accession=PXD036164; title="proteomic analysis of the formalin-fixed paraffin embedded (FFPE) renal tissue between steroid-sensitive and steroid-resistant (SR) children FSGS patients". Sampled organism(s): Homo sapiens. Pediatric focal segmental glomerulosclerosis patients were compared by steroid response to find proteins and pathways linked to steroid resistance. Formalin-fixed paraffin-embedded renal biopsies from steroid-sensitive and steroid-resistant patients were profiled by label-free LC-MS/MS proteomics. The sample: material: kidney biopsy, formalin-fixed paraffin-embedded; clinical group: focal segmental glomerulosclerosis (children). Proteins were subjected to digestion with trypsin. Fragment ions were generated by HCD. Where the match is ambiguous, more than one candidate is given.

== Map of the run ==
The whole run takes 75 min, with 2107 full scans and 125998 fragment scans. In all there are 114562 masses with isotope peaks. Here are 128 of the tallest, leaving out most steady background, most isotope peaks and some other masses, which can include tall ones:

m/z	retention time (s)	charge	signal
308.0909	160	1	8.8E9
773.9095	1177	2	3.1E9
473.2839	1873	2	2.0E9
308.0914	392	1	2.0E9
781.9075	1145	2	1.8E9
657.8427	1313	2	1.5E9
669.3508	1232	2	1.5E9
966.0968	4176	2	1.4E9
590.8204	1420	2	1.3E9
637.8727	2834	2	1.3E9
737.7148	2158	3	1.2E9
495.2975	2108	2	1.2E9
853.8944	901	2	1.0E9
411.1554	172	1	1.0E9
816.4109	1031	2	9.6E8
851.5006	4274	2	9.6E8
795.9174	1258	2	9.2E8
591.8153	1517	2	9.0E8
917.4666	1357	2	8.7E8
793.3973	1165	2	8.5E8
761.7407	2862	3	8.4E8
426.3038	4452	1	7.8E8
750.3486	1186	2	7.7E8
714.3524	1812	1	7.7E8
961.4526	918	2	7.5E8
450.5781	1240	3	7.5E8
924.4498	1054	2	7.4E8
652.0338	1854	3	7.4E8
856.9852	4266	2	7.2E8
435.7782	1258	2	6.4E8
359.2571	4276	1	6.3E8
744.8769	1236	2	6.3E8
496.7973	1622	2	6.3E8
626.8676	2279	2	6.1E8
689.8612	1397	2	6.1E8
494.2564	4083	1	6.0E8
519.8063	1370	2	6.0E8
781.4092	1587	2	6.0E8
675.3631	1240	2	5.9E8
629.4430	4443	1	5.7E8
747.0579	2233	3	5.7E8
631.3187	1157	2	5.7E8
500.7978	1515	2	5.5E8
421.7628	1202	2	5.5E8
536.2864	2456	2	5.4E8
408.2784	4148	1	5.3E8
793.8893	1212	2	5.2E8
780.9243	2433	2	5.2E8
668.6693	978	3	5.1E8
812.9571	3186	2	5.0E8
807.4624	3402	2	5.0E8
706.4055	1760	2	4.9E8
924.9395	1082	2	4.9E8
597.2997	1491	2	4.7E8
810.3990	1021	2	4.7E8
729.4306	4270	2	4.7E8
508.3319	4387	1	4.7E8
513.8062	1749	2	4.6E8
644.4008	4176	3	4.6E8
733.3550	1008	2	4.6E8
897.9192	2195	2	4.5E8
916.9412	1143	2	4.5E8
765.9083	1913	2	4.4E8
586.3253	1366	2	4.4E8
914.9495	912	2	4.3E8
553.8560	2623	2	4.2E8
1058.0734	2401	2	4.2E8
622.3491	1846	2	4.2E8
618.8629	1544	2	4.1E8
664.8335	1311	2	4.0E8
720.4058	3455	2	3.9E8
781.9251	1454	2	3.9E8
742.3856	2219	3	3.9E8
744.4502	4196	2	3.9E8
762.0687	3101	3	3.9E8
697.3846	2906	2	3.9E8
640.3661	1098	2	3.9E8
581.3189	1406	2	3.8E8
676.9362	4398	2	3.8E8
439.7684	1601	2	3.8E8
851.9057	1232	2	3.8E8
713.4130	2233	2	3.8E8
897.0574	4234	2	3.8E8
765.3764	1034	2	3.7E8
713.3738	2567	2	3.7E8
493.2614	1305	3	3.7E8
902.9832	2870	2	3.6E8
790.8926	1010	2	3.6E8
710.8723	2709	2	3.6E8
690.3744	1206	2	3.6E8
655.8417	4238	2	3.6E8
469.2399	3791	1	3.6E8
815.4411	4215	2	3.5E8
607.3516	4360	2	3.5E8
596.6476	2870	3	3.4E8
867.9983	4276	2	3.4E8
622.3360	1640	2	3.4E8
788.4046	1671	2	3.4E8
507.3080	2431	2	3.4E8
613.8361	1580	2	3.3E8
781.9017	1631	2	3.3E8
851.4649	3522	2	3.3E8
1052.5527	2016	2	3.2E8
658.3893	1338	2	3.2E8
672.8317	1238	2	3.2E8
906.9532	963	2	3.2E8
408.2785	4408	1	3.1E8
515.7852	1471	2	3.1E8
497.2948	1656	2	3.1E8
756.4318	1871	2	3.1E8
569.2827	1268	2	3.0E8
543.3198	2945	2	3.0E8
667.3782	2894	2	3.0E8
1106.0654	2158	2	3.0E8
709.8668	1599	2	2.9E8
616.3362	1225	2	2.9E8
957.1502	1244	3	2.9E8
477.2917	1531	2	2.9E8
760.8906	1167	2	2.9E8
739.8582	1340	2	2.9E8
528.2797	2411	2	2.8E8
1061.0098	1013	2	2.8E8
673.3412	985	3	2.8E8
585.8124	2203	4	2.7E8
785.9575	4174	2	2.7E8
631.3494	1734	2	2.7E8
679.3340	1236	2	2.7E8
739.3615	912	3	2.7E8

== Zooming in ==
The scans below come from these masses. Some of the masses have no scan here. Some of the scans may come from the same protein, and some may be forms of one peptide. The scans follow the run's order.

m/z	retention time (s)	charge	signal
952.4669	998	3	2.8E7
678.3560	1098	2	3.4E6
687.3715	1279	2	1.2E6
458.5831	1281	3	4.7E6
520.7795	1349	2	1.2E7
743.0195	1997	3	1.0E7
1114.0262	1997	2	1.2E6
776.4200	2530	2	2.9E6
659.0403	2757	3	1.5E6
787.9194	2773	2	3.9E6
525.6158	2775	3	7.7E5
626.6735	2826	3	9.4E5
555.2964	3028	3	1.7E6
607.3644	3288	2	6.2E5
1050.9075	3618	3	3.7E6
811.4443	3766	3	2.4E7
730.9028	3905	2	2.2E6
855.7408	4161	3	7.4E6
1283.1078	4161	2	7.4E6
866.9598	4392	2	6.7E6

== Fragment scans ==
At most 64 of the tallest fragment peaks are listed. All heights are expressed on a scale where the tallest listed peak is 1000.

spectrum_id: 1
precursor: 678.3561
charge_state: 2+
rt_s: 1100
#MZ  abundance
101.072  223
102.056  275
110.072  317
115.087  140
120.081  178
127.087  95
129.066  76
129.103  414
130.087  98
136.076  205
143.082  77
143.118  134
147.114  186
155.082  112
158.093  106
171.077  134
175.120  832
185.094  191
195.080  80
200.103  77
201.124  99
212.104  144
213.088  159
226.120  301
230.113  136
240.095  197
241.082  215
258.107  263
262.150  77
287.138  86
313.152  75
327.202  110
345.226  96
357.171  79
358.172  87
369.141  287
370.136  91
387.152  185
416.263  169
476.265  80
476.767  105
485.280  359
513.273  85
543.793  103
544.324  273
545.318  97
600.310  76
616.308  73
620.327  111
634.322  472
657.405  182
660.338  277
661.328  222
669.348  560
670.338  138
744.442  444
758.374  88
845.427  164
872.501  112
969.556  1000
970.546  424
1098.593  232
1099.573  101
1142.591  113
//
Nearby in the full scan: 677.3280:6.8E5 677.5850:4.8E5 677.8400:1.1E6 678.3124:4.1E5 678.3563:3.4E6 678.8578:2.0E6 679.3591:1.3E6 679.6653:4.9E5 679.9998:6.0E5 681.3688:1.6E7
Plausible peptides:
1. QEEPQSLQAAVR (secure)
Protein: Protein PML (PML, P29590)
Annotated peaks: 175.12 (y1 +R) | 345.23 (y3 +AV) | 416.26 (y4 +A) | 544.32 (y5 +Q) | 657.41 (y6 +L) | 744.44 (y7 +S) | 872.50 (y8 +Q) | 969.56 (y9 +P) | 485.28 (y9^2+) | 1098.59 (y10 +E) | 258.11 (b2 +QE) | 387.15 (b3 +E) | 158.09 (y1-NH3) | 476.77 (y9-NH3^2+) | 240.10 (b2-H2O) | 241.08 (b2-NH3) | 369.14 (b3-H2O) | 101.07 (a1) | 230.11 (a2) | 669.35 (precursor-H2O^2+) | 115.09 (int. AA-CO) | 143.08 (int. AA) | 200.10 (int. QA) | 201.12 (int. SL) | 226.12 (int. PQ) | 313.15 (int. PQS) | 102.06 (E immonium)

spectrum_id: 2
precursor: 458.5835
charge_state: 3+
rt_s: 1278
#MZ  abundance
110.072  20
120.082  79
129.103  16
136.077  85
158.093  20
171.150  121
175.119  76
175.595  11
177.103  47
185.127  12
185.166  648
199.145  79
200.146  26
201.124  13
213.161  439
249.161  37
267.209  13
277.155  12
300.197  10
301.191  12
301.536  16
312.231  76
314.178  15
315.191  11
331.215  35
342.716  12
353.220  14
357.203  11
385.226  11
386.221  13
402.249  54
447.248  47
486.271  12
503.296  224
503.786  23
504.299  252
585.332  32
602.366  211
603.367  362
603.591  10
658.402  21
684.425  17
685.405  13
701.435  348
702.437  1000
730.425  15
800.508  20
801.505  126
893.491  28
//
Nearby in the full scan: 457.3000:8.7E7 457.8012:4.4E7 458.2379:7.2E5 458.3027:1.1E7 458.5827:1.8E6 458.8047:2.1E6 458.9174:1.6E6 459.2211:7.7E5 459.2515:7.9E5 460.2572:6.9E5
Plausible peptides:
1. GFYIYQEGVK(me)R (outside chance)
2. GFYIYQE(me)GVKR (outside chance)
Too few site-determining ions to place the modification firmly.
Protein: Trifunctional enzyme subunit alpha, mitochondrial (HADHA, P40939), if the peptide is right
Annotated peaks (best match): 175.12 (y1 +R) | 602.37 (y5) | 730.43 (y6 +Q) | 893.49 (y7 +Y) | 447.25 (y7^2+) | 503.79 (y8^2+ +I) | 158.09 (y1-NH3) | 357.20 (y6-NH3^2+) | 177.10 (a2) | 120.08 (F immonium) | 136.08 (Y immonium)

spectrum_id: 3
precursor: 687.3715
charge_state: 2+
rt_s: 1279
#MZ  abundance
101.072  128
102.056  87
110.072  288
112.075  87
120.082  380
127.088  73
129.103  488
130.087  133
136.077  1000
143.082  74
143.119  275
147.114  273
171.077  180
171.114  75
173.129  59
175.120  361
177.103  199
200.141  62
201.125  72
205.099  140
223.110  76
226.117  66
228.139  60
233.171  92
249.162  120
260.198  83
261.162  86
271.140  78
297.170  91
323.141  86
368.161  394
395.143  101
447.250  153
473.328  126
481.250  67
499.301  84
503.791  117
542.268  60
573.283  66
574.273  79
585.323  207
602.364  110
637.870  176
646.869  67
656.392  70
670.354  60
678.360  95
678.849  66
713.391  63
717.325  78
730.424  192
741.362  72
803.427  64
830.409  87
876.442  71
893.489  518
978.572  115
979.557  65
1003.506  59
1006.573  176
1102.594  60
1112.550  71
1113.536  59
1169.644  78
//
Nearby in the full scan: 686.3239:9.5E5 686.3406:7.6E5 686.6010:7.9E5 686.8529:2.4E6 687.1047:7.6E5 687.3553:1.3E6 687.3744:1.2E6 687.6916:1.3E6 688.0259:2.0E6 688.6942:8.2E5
Plausible peptides:
1. GFYIYQEGVK(me)R (probable)
Protein: Trifunctional enzyme subunit alpha, mitochondrial (HADHA, P40939)
Annotated peaks: 175.12 (y1 +R) | 602.36 (y5) | 730.42 (y6 +Q) | 893.49 (y7 +Y) | 447.25 (y7^2+) | 1006.57 (y8 +I) | 503.79 (y8^2+) | 1169.64 (y9 +Y) | 585.32 (y9^2+) | 205.10 (b2 +GF) | 368.16 (b3 +Y) | 481.25 (b4 +I) | 713.39 (y6-NH3) | 177.10 (a2) | 678.36 (precursor-H2O^2+) | 678.85 (precursor-NH3^2+) | 101.07 (Q immonium) | 102.06 (E immonium) | 120.08 (F immonium) | 136.08 (Y immonium)

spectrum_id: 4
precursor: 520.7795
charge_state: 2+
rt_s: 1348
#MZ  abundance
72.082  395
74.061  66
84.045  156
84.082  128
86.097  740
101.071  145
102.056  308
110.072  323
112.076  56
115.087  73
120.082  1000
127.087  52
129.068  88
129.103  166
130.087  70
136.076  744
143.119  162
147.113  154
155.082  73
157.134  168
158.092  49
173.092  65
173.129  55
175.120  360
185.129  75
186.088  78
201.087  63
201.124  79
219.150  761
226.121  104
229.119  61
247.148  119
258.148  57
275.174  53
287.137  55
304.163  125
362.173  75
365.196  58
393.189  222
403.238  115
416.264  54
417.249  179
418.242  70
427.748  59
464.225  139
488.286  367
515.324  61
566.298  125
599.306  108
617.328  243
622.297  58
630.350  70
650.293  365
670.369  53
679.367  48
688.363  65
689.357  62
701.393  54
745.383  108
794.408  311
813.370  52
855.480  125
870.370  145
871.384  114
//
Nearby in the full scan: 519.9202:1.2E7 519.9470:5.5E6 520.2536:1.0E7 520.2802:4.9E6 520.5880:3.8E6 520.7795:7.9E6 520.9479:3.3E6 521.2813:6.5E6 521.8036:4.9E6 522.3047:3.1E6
Plausible peptides:
1. FVDLYGAQK (secure)
Protein: Trifunctional enzyme subunit alpha, mitochondrial (HADHA, P40939)
Annotated peaks: 147.11 (y1 +K) | 275.17 (y2 +Q) | 403.24 (y4 +GA) | 566.30 (y5 +Y) | 794.41 (y7 +DL) | 247.15 (b2 +FV) | 362.17 (b3 +D) | 129.10 (y1-H2O) | 130.09 (y1-NH3) | 258.15 (y2-NH3) | 219.15 (a2) | 129.07 (int. GA) | 201.12 (int. DL-CO) | 229.12 (int. DL) | 72.08 (V immonium) | 84.05 (Q-NH3 immonium) | 84.08 (K-NH3 immonium) | 86.10 (L/I immonium) | 101.07 (Q immonium) | 120.08 (F immonium) | 136.08 (Y immonium)

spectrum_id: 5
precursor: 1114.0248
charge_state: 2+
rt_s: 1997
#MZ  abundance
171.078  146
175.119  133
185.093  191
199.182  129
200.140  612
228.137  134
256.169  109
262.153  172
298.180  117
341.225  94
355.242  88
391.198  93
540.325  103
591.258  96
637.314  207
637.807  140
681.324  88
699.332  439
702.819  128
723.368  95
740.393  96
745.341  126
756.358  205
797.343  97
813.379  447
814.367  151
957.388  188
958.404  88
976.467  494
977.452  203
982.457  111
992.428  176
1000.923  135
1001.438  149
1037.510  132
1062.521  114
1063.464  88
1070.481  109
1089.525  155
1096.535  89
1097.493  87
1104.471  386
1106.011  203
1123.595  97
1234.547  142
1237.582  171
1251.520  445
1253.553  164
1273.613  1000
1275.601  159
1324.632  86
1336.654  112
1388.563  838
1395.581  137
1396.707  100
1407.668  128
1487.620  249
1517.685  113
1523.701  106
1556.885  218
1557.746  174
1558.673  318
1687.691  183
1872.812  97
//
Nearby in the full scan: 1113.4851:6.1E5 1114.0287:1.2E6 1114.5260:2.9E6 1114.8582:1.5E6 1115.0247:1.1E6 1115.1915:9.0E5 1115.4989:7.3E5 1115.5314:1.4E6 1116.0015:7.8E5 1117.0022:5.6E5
Plausible peptides:
1. IIQNAEAVHFFC(cam)NYEESR (secure)
Protein: 4-aminobutyrate aminotransferase, mitochondrial (ABAT, P80404)
Annotated peaks: 175.12 (y1 +R) | 262.15 (y2 +S) | 391.20 (y3 +E) | 797.34 (y6 +NYE) | 957.39 (y7 +C(cam)) | 1251.52 (y9 +FF) | 1388.56 (y10 +H) | 1487.62 (y11 +V) | 1558.67 (y12 +A) | 1687.69 (y13 +E) | 1872.81 (y15 +NA) | 1000.92 (y16^2+ +Q) | 540.33 (b5) | 740.39 (b7 +EA) | 1123.60 (b10 +VHF) | 992.43 (y16-NH3^2+) | 723.37 (b7-NH3) | 199.18 (a2)

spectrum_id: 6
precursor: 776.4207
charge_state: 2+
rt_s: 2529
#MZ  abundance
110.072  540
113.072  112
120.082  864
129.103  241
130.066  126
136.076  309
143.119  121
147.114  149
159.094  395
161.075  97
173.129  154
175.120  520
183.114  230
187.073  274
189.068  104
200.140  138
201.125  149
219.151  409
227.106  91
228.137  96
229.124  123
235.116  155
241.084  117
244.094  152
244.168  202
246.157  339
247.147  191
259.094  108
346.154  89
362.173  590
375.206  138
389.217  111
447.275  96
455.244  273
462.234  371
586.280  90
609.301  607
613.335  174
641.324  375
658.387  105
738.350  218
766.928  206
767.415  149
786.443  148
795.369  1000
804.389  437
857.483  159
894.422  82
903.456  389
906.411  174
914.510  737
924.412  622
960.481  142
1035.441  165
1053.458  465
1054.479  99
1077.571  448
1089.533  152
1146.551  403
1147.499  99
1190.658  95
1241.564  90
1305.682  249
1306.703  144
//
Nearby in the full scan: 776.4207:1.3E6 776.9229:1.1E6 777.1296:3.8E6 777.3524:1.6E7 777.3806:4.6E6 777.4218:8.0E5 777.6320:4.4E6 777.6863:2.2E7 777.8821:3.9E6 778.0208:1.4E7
Against scan 4, the neutral mass is about 511.28 Da heavier. Shared peaks include that scan's b2 and b3. Shifted by that mass: scan 4's y1 to 658.39 (y5 here), y2 to 786.44 (y6 here), y4 to 914.51 (y8 here), y5 to 1077.57 (y9 here), y7 to 1305.68 (y11 here).
Plausible peptides:
1. FVDLYGAQK(fo)IVDR (probable)
Protein: Trifunctional enzyme subunit alpha, mitochondrial (HADHA, P40939)
Annotated peaks: 175.12 (y1 +R) | 389.22 (y3 +VD) | 658.39 (y5 +K(fo)I) | 786.44 (y6 +Q) | 857.48 (y7 +A) | 914.51 (y8 +G) | 1077.57 (y9 +Y) | 1190.66 (y10 +L) | 1305.68 (y11 +D) | 247.15 (b2 +FV) | 362.17 (b3 +D) | 219.15 (a2) | 767.42 (precursor-H2O^2+) | 120.08 (F immonium) | 136.08 (Y immonium)

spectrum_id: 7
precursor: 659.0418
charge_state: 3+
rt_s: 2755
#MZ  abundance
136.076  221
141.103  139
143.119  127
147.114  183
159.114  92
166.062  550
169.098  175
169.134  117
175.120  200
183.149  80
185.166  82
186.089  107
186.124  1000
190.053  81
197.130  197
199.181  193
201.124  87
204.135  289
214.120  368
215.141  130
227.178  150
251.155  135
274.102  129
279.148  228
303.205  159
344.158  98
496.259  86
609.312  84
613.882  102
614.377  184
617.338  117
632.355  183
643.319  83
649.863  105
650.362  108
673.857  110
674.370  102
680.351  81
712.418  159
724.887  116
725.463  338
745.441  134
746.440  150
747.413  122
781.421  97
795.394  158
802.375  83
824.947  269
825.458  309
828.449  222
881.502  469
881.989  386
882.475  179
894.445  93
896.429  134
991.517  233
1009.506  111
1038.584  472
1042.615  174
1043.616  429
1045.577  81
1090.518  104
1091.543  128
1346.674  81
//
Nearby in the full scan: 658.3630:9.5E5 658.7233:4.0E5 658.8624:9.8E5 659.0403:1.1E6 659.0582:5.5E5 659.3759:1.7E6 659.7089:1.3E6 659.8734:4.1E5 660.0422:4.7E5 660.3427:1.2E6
Plausible peptides:
1. NVLSLTNK(me)GEVFNELVGK (uncertain)
2. NVLSLTNKGEVFNE(me)LVGK (outside chance)
3. NVLSLTNKGE(me)VFNELVGK (outside chance)
Too few site-determining ions to place the modification firmly.
Protein: Integrin beta-1 (ITGB1, P05556)
Annotated peaks (best match): 147.11 (y1 +K) | 204.14 (y2 +G) | 303.21 (y3 +V) | 617.34 (y11^2+) | 674.37 (y12^2+ +N) | 724.89 (y13^2+ +T) | 781.42 (y14^2+ +L) | 824.95 (y15^2+ +S) | 881.50 (y16^2+ +L) | 214.12 (b2 +NV) | 649.86 (b12-H2O^2+) | 650.36 (b12-NH3^2+) | 828.45 (b15-NH3^2+) | 186.12 (a2)

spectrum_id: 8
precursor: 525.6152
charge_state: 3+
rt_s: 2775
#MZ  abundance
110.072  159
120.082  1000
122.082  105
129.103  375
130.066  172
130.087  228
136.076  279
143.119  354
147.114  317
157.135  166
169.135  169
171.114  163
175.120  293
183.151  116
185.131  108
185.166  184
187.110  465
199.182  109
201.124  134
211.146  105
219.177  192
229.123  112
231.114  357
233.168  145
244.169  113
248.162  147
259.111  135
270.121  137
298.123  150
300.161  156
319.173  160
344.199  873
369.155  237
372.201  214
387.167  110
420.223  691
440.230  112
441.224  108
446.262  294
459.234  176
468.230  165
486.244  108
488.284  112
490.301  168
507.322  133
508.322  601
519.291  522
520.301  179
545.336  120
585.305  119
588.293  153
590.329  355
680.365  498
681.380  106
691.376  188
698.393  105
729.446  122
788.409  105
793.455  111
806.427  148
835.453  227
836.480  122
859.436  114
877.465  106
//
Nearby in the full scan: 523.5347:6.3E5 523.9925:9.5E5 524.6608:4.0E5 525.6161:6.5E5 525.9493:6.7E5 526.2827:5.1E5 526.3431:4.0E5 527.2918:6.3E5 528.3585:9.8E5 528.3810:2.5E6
Plausible peptides:
1. EWAVVLADTAVTSGR (secure)
Protein: SPRY domain-containing protein 4 (SPRYD4, Q8WW59)
Annotated peaks: 175.12 (y1 +R) | 319.17 (y3 +SG) | 420.22 (y4 +T) | 519.29 (y5 +V) | 590.33 (y6 +A) | 691.38 (y7 +T) | 387.17 (b3 +EWA) | 486.24 (b4 +V) | 585.31 (b5 +V) | 698.39 (b6 +L) | 859.44 (y9-H2O) | 298.12 (b2-H2O) | 369.16 (b3-H2O) | 468.23 (b4-H2O)

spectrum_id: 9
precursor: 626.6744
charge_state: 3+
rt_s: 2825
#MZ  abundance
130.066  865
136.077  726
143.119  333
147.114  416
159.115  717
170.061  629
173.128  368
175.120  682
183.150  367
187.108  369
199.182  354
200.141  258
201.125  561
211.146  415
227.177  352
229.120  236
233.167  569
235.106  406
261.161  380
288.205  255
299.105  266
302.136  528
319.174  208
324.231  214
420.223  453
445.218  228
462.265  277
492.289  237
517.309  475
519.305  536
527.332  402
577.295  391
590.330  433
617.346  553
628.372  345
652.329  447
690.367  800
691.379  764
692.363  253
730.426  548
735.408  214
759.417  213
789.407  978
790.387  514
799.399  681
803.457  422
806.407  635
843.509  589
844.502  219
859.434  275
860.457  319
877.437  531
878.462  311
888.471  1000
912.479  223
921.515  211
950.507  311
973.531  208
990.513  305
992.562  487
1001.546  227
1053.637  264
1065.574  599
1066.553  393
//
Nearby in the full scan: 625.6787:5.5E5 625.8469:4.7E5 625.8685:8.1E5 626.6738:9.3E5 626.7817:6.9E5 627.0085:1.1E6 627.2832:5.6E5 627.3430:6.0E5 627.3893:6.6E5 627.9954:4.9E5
Against scan 8, this peptide measures about 303.18 Da heavier. The peaks in common include scan 8's y1, y3, y4, y6 and y7. Shifted by that mass: scan 8's b4 to 789.41 (b6 here), b5 to 888.47 (b7 here).
Plausible peptides:
1. FREWAVVLADTAVTSGR (secure)
Protein: SPRY domain-containing protein 4 (SPRYD4, Q8WW59)
Annotated peaks: 175.12 (y1 +R) | 319.17 (y3 +SG) | 420.22 (y4 +T) | 590.33 (y6 +AV) | 691.38 (y7 +T) | 806.41 (y8 +D) | 877.44 (y9 +A) | 990.51 (y10 +L) | 789.41 (b6) | 888.47 (b7 +V) | 1001.55 (b8 +L) | 859.43 (y9-H2O) | 492.29 (b8-H2O^2+)

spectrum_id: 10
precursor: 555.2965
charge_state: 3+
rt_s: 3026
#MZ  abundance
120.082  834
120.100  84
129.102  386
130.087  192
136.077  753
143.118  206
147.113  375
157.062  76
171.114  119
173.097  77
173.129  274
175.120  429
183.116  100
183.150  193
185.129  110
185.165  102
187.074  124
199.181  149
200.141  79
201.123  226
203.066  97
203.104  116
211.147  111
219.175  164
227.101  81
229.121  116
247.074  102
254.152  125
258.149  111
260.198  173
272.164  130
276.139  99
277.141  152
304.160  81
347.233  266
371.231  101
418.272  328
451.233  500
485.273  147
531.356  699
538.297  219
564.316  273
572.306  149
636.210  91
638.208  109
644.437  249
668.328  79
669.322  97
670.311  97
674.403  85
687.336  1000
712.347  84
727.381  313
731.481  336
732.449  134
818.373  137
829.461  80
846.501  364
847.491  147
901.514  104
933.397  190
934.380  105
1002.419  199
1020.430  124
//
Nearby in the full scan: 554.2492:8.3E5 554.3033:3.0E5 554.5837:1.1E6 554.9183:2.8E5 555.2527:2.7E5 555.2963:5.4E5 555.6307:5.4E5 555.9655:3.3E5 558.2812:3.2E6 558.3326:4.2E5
Plausible peptides: unknown

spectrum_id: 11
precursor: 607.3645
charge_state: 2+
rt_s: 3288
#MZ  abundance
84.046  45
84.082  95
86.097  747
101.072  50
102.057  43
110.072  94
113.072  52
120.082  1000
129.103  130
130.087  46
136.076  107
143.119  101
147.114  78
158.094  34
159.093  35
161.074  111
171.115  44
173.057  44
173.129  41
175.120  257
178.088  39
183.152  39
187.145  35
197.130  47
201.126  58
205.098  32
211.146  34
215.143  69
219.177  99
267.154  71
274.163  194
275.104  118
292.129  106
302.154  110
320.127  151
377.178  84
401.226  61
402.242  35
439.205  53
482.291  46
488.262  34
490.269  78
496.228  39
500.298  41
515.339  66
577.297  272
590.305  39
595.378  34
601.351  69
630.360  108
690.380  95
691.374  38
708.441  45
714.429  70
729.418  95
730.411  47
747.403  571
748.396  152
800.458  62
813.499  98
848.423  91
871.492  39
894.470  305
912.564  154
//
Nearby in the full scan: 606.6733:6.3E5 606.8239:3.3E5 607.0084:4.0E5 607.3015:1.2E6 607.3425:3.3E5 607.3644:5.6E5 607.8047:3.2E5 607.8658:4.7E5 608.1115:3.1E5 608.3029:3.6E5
Plausible peptides:
1. (cam)-MLVVLLQANR (uncertain)
2. M(cam)LVVLLQANR (outside chance)
Too few site-determining ions to place the modification firmly.
Protein: Annexin A5 (ANXA5, P08758), if the peptide is right
Annotated peaks (best match): 175.12 (y1 +R) | 488.26 (y4 +QAN) | 601.35 (y5 +L) | 714.43 (y6 +L) | 813.50 (y7 +V) | 912.56 (y8 +V) | 302.15 (b2 +(cam)-ML) | 401.23 (b3 +V) | 500.30 (b4 +V) | 158.09 (y1-NH3) | 482.29 (b4-H2O) | 595.38 (b5-H2O) | 708.44 (b6-H2O) | 161.07 (a1) | 274.16 (a2) | 84.05 (Q-NH3 immonium) | 86.10 (L/I immonium) | 101.07 (Q immonium)

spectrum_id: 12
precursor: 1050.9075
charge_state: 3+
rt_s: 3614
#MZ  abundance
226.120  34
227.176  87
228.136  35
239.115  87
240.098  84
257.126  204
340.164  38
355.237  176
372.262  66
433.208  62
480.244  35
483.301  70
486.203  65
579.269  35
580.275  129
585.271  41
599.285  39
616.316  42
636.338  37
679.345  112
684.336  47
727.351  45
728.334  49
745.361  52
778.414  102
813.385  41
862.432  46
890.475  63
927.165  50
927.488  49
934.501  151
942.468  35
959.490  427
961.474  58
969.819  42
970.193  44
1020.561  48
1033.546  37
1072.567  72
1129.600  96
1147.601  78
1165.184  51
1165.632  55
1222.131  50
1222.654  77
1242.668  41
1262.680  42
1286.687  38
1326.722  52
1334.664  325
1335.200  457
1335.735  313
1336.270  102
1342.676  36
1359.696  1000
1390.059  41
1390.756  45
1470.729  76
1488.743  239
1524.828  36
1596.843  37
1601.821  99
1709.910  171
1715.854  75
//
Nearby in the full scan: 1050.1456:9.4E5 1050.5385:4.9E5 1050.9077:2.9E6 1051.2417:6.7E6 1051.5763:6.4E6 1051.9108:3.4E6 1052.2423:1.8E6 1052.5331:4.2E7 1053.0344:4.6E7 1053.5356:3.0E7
Plausible peptides:
1. LIQQPQNASMFVNRPALGILPPENFVEK (probable)
Protein: 4-aminobutyrate aminotransferase, mitochondrial (ABAT, P80404)
Annotated peaks: 636.34 (y5) | 862.43 (y7 +PE) | 959.49 (y8 +P) | 480.24 (y8^2+) | 1072.57 (y9 +L) | 1242.67 (y11 +GI) | 1020.56 (y18^2+) | 1129.60 (y20^2+ +SM) | 1222.13 (y22^2+ +NA) | 227.18 (b2 +LI) | 355.24 (b3 +Q) | 483.30 (b4 +Q) | 942.47 (y8-NH3)

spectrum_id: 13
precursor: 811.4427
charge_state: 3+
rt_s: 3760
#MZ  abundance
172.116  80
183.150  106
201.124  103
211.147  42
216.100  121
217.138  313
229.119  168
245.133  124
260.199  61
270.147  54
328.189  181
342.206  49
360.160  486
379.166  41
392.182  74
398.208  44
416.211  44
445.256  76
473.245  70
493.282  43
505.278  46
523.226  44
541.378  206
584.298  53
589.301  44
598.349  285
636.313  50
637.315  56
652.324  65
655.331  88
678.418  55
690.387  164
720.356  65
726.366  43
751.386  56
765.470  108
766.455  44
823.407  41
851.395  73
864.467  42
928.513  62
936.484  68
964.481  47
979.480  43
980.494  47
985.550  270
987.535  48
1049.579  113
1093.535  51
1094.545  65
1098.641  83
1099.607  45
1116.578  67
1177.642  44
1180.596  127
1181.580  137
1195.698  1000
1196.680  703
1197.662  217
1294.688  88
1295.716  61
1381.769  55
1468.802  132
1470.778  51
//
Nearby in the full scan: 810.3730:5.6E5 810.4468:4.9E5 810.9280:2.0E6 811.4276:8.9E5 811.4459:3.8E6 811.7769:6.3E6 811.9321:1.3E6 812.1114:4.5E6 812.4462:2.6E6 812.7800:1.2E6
Plausible peptides:
1. MLDLYSQISSVPIGYSHPALLK (secure)
Protein: 4-aminobutyrate aminotransferase, mitochondrial (ABAT, P80404)
Annotated peaks: 260.20 (y2 +LK) | 541.38 (y5 +PAL) | 678.42 (y6 +H) | 765.47 (y7 +S) | 928.51 (y8 +Y) | 985.55 (y9 +G) | 493.28 (y9^2+) | 1098.64 (y10 +I) | 1195.70 (y11 +P) | 598.35 (y11^2+) | 1381.77 (y13 +SV) | 1468.80 (y14 +S) | 245.13 (b2 +ML) | 360.16 (b3 +D) | 473.25 (b4 +L) | 636.31 (b5 +Y) | 851.40 (b7 +SQ) | 964.48 (b8 +I) | 217.14 (a2) | 823.41 (a7) | 936.48 (a8) | 183.15 (int. PI-CO) | 201.12 (int. IS) | 211.15 (int. PI) | 216.10 (int. SQ) | 229.12 (int. LD) | 342.21 (int. LDL) | 379.17 (int. YSQ) | 392.18 (int. DLY)

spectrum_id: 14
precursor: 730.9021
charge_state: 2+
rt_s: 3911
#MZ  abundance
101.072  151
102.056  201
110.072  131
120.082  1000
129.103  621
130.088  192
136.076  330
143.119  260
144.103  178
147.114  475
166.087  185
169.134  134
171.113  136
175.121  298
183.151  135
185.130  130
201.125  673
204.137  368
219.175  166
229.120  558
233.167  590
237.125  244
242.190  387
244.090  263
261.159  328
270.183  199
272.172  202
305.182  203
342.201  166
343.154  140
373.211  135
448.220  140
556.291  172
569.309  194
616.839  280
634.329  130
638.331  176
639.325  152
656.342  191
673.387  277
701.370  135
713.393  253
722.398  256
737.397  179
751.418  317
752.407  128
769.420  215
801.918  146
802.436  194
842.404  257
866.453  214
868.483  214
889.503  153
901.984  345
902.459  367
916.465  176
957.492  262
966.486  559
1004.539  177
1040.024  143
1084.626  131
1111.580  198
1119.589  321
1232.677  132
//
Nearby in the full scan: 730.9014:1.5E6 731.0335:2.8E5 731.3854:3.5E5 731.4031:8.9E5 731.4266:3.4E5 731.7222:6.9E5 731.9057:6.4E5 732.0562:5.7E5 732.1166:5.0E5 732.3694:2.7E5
Plausible peptides:
1. DLLDDLK(me)SELTGK (uncertain)
2. DLLDDLKSE(me)LTGK (outside chance)
3. DLLD(me)DLKSELTGK (outside chance)
4. DLLDD(me)LKSELTGK (outside chance)
Too few site-determining ions to place the modification firmly.
Protein: Annexin A5 (ANXA5, P08758)
Annotated peaks (best match): 147.11 (y1 +K) | 204.14 (y2 +G) | 305.18 (y3 +T) | 634.33 (y6 +SEL) | 1119.59 (y10) | 1232.68 (y11 +L) | 616.84 (y11^2+) | 673.39 (y12^2+ +L) | 229.12 (b2 +DL) | 342.20 (b3 +L) | 129.10 (y1-H2O) | 130.09 (y1-NH3) | 201.13 (a2) | 102.06 (E immonium)

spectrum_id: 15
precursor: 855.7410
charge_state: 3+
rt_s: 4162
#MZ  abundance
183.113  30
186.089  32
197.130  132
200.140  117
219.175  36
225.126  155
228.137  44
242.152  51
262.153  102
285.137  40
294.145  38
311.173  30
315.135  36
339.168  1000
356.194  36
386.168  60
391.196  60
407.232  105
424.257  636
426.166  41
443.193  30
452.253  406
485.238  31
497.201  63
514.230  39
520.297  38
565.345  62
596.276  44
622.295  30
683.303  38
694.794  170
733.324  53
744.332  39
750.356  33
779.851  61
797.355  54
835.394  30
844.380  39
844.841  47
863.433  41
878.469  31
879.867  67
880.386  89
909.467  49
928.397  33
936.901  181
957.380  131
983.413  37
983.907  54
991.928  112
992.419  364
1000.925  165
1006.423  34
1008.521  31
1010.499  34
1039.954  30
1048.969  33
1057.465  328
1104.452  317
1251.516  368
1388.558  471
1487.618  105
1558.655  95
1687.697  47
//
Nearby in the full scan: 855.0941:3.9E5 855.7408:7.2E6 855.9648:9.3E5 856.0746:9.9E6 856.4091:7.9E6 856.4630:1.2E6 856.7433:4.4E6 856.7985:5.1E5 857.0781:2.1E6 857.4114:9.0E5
Relative to scan 5, the neutral mass is about 338.17 Da heavier. The peaks in common include scan 5's y6, y7, y9, y10, y11, y12, y13 and y16^2+.
Plausible peptides:
1. (pyro)-QLNIIQNAEAVHFFC(cam)NYEESR (secure)
Protein: 4-aminobutyrate aminotransferase, mitochondrial (ABAT, P80404)
Annotated peaks: 262.15 (y2 +SR) | 391.20 (y3 +E) | 683.30 (y5 +YE) | 797.36 (y6 +N) | 957.38 (y7 +C(cam)) | 1104.45 (y8 +F) | 1251.52 (y9 +F) | 1388.56 (y10 +H) | 694.79 (y10^2+) | 1487.62 (y11 +V) | 744.33 (y11^2+) | 1558.66 (y12 +A) | 779.85 (y12^2+) | 1687.70 (y13 +E) | 879.87 (y14^2+ +A) | 936.90 (y15^2+ +N) | 1000.93 (y16^2+ +Q) | 1057.47 (y17^2+ +I) | 225.13 (b2 +(pyro)-QL) | 339.17 (b3 +N) | 452.25 (b4 +I) | 565.35 (b5 +I) | 878.47 (b8 +QNA) | 928.40 (y15-NH3^2+) | 991.93 (y16-H2O^2+) | 992.42 (y16-NH3^2+) | 1048.97 (y17-NH3^2+) | 197.13 (a2) | 311.17 (a3) | 424.26 (a4) | 186.09 (int. NA) | 200.14 (int. LN-CO) | 228.14 (int. LN) | 242.15 (int. IQ) | 285.14 (int. HF) | 356.19 (int. IQN) | 386.17 (int. NAEA) | 443.19 (int. QNAE)

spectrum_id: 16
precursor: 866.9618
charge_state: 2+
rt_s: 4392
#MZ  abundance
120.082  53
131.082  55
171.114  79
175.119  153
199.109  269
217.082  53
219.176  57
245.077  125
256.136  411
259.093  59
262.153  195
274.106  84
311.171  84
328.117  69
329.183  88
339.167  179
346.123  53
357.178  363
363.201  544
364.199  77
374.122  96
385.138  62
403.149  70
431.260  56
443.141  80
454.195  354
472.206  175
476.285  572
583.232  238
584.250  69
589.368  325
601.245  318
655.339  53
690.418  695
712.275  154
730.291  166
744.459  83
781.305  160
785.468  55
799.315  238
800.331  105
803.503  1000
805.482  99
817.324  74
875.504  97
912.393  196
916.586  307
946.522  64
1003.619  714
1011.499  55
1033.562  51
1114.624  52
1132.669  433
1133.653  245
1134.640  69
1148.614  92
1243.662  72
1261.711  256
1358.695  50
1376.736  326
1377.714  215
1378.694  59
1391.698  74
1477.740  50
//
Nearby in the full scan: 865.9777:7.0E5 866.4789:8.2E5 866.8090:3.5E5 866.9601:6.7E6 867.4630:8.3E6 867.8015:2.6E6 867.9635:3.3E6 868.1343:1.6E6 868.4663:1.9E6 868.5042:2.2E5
Plausible peptides:
1. (fo)-GLGTDEESILTLLTSR (probable)
Protein: Annexin A5 (ANXA5, P08758)
Annotated peaks: 175.12 (y1 +R) | 262.15 (y2 +S) | 363.20 (y3 +T) | 476.29 (y4 +L) | 589.37 (y5 +L) | 690.42 (y6 +T) | 803.50 (y7 +L) | 916.59 (y8 +I) | 1003.62 (y9 +S) | 1132.67 (y10 +E) | 1261.71 (y11 +E) | 1376.74 (y12 +D) | 199.11 (b2 +(fo)-GL) | 357.18 (b4 +GT) | 472.21 (b5 +D) | 601.25 (b6 +E) | 730.29 (b7 +E) | 817.32 (b8 +S) | 339.17 (b4-H2O) | 454.20 (b5-H2O) | 583.23 (b6-H2O) | 712.28 (b7-H2O) | 799.32 (b8-H2O) | 912.39 (b9-H2O) | 171.11 (a2) | 329.18 (a4) | 217.08 (int. TD) | 245.08 (int. DE) | 259.09 (int. EE) | 274.11 (int. GTD) | 374.12 (int. DEE) | 403.15 (int. GTDE)

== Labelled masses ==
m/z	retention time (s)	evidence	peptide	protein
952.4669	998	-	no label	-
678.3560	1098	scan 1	QEEPQSLQAAVR	PML
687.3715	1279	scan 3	GFYIYQEGVK(me)R	HADHA
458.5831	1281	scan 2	GFYIYQEGVK(me)R (only a guess)	HADHA, if the peptide is right
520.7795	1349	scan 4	FVDLYGAQK	HADHA
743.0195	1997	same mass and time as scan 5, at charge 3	IIQNAEAVHFFC(cam)NYEESR	ABAT
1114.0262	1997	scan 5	IIQNAEAVHFFC(cam)NYEESR	ABAT
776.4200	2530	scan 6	FVDLYGAQK(fo)IVDR	HADHA
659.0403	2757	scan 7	NVLSLTNK(me)GEVFNELVGK (site uncertain)	ITGB1
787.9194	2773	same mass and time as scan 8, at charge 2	EWAVVLADTAVTSGR	SPRYD4
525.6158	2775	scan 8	EWAVVLADTAVTSGR	SPRYD4
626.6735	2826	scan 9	FREWAVVLADTAVTSGR	SPRYD4
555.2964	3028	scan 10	no label	-
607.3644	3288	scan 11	(cam)-MLVVLLQANR (uncertain)	ANXA5, if the peptide is right
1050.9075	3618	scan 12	LIQQPQNASMFVNRPALGILPPENFVEK	ABAT
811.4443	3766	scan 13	MLDLYSQISSVPIGYSHPALLK	ABAT
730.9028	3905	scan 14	DLLDDLK(me)SELTGK (site uncertain)	ANXA5
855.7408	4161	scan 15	(pyro)-QLNIIQNAEAVHFFC(cam)NYEESR	ABAT
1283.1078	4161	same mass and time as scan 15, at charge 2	(pyro)-QLNIIQNAEAVHFFC(cam)NYEESR	ABAT
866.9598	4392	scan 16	(fo)-GLGTDEESILTLLTSR	ANXA5

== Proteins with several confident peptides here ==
- Scans 3, 4 and 6: 3 peptides of Trifunctional enzyme subunit alpha, mitochondrial (HADHA, P40939). These scans cover residues 635-645 and 720-732 of its 763 residues. Scan 2 may belong here too.
- Scans 5, 12, 13 and 15: 4 peptides of 4-aminobutyrate aminotransferase, mitochondrial (ABAT, P80404). These scans cover residues 61-81 and 93-142 of its 500 residues.
- Scans 8 and 9: 2 peptides of SPRY domain-containing protein 4 (SPRYD4, Q8WW59). These scans cover residues 71-87 of its 207 residues.
- Scans 14 and 16: 2 peptides of Annexin A5 (ANXA5, P08758). These scans cover residues 30-45 and 64-76 of its 320 residues. Scan 11 may belong here too.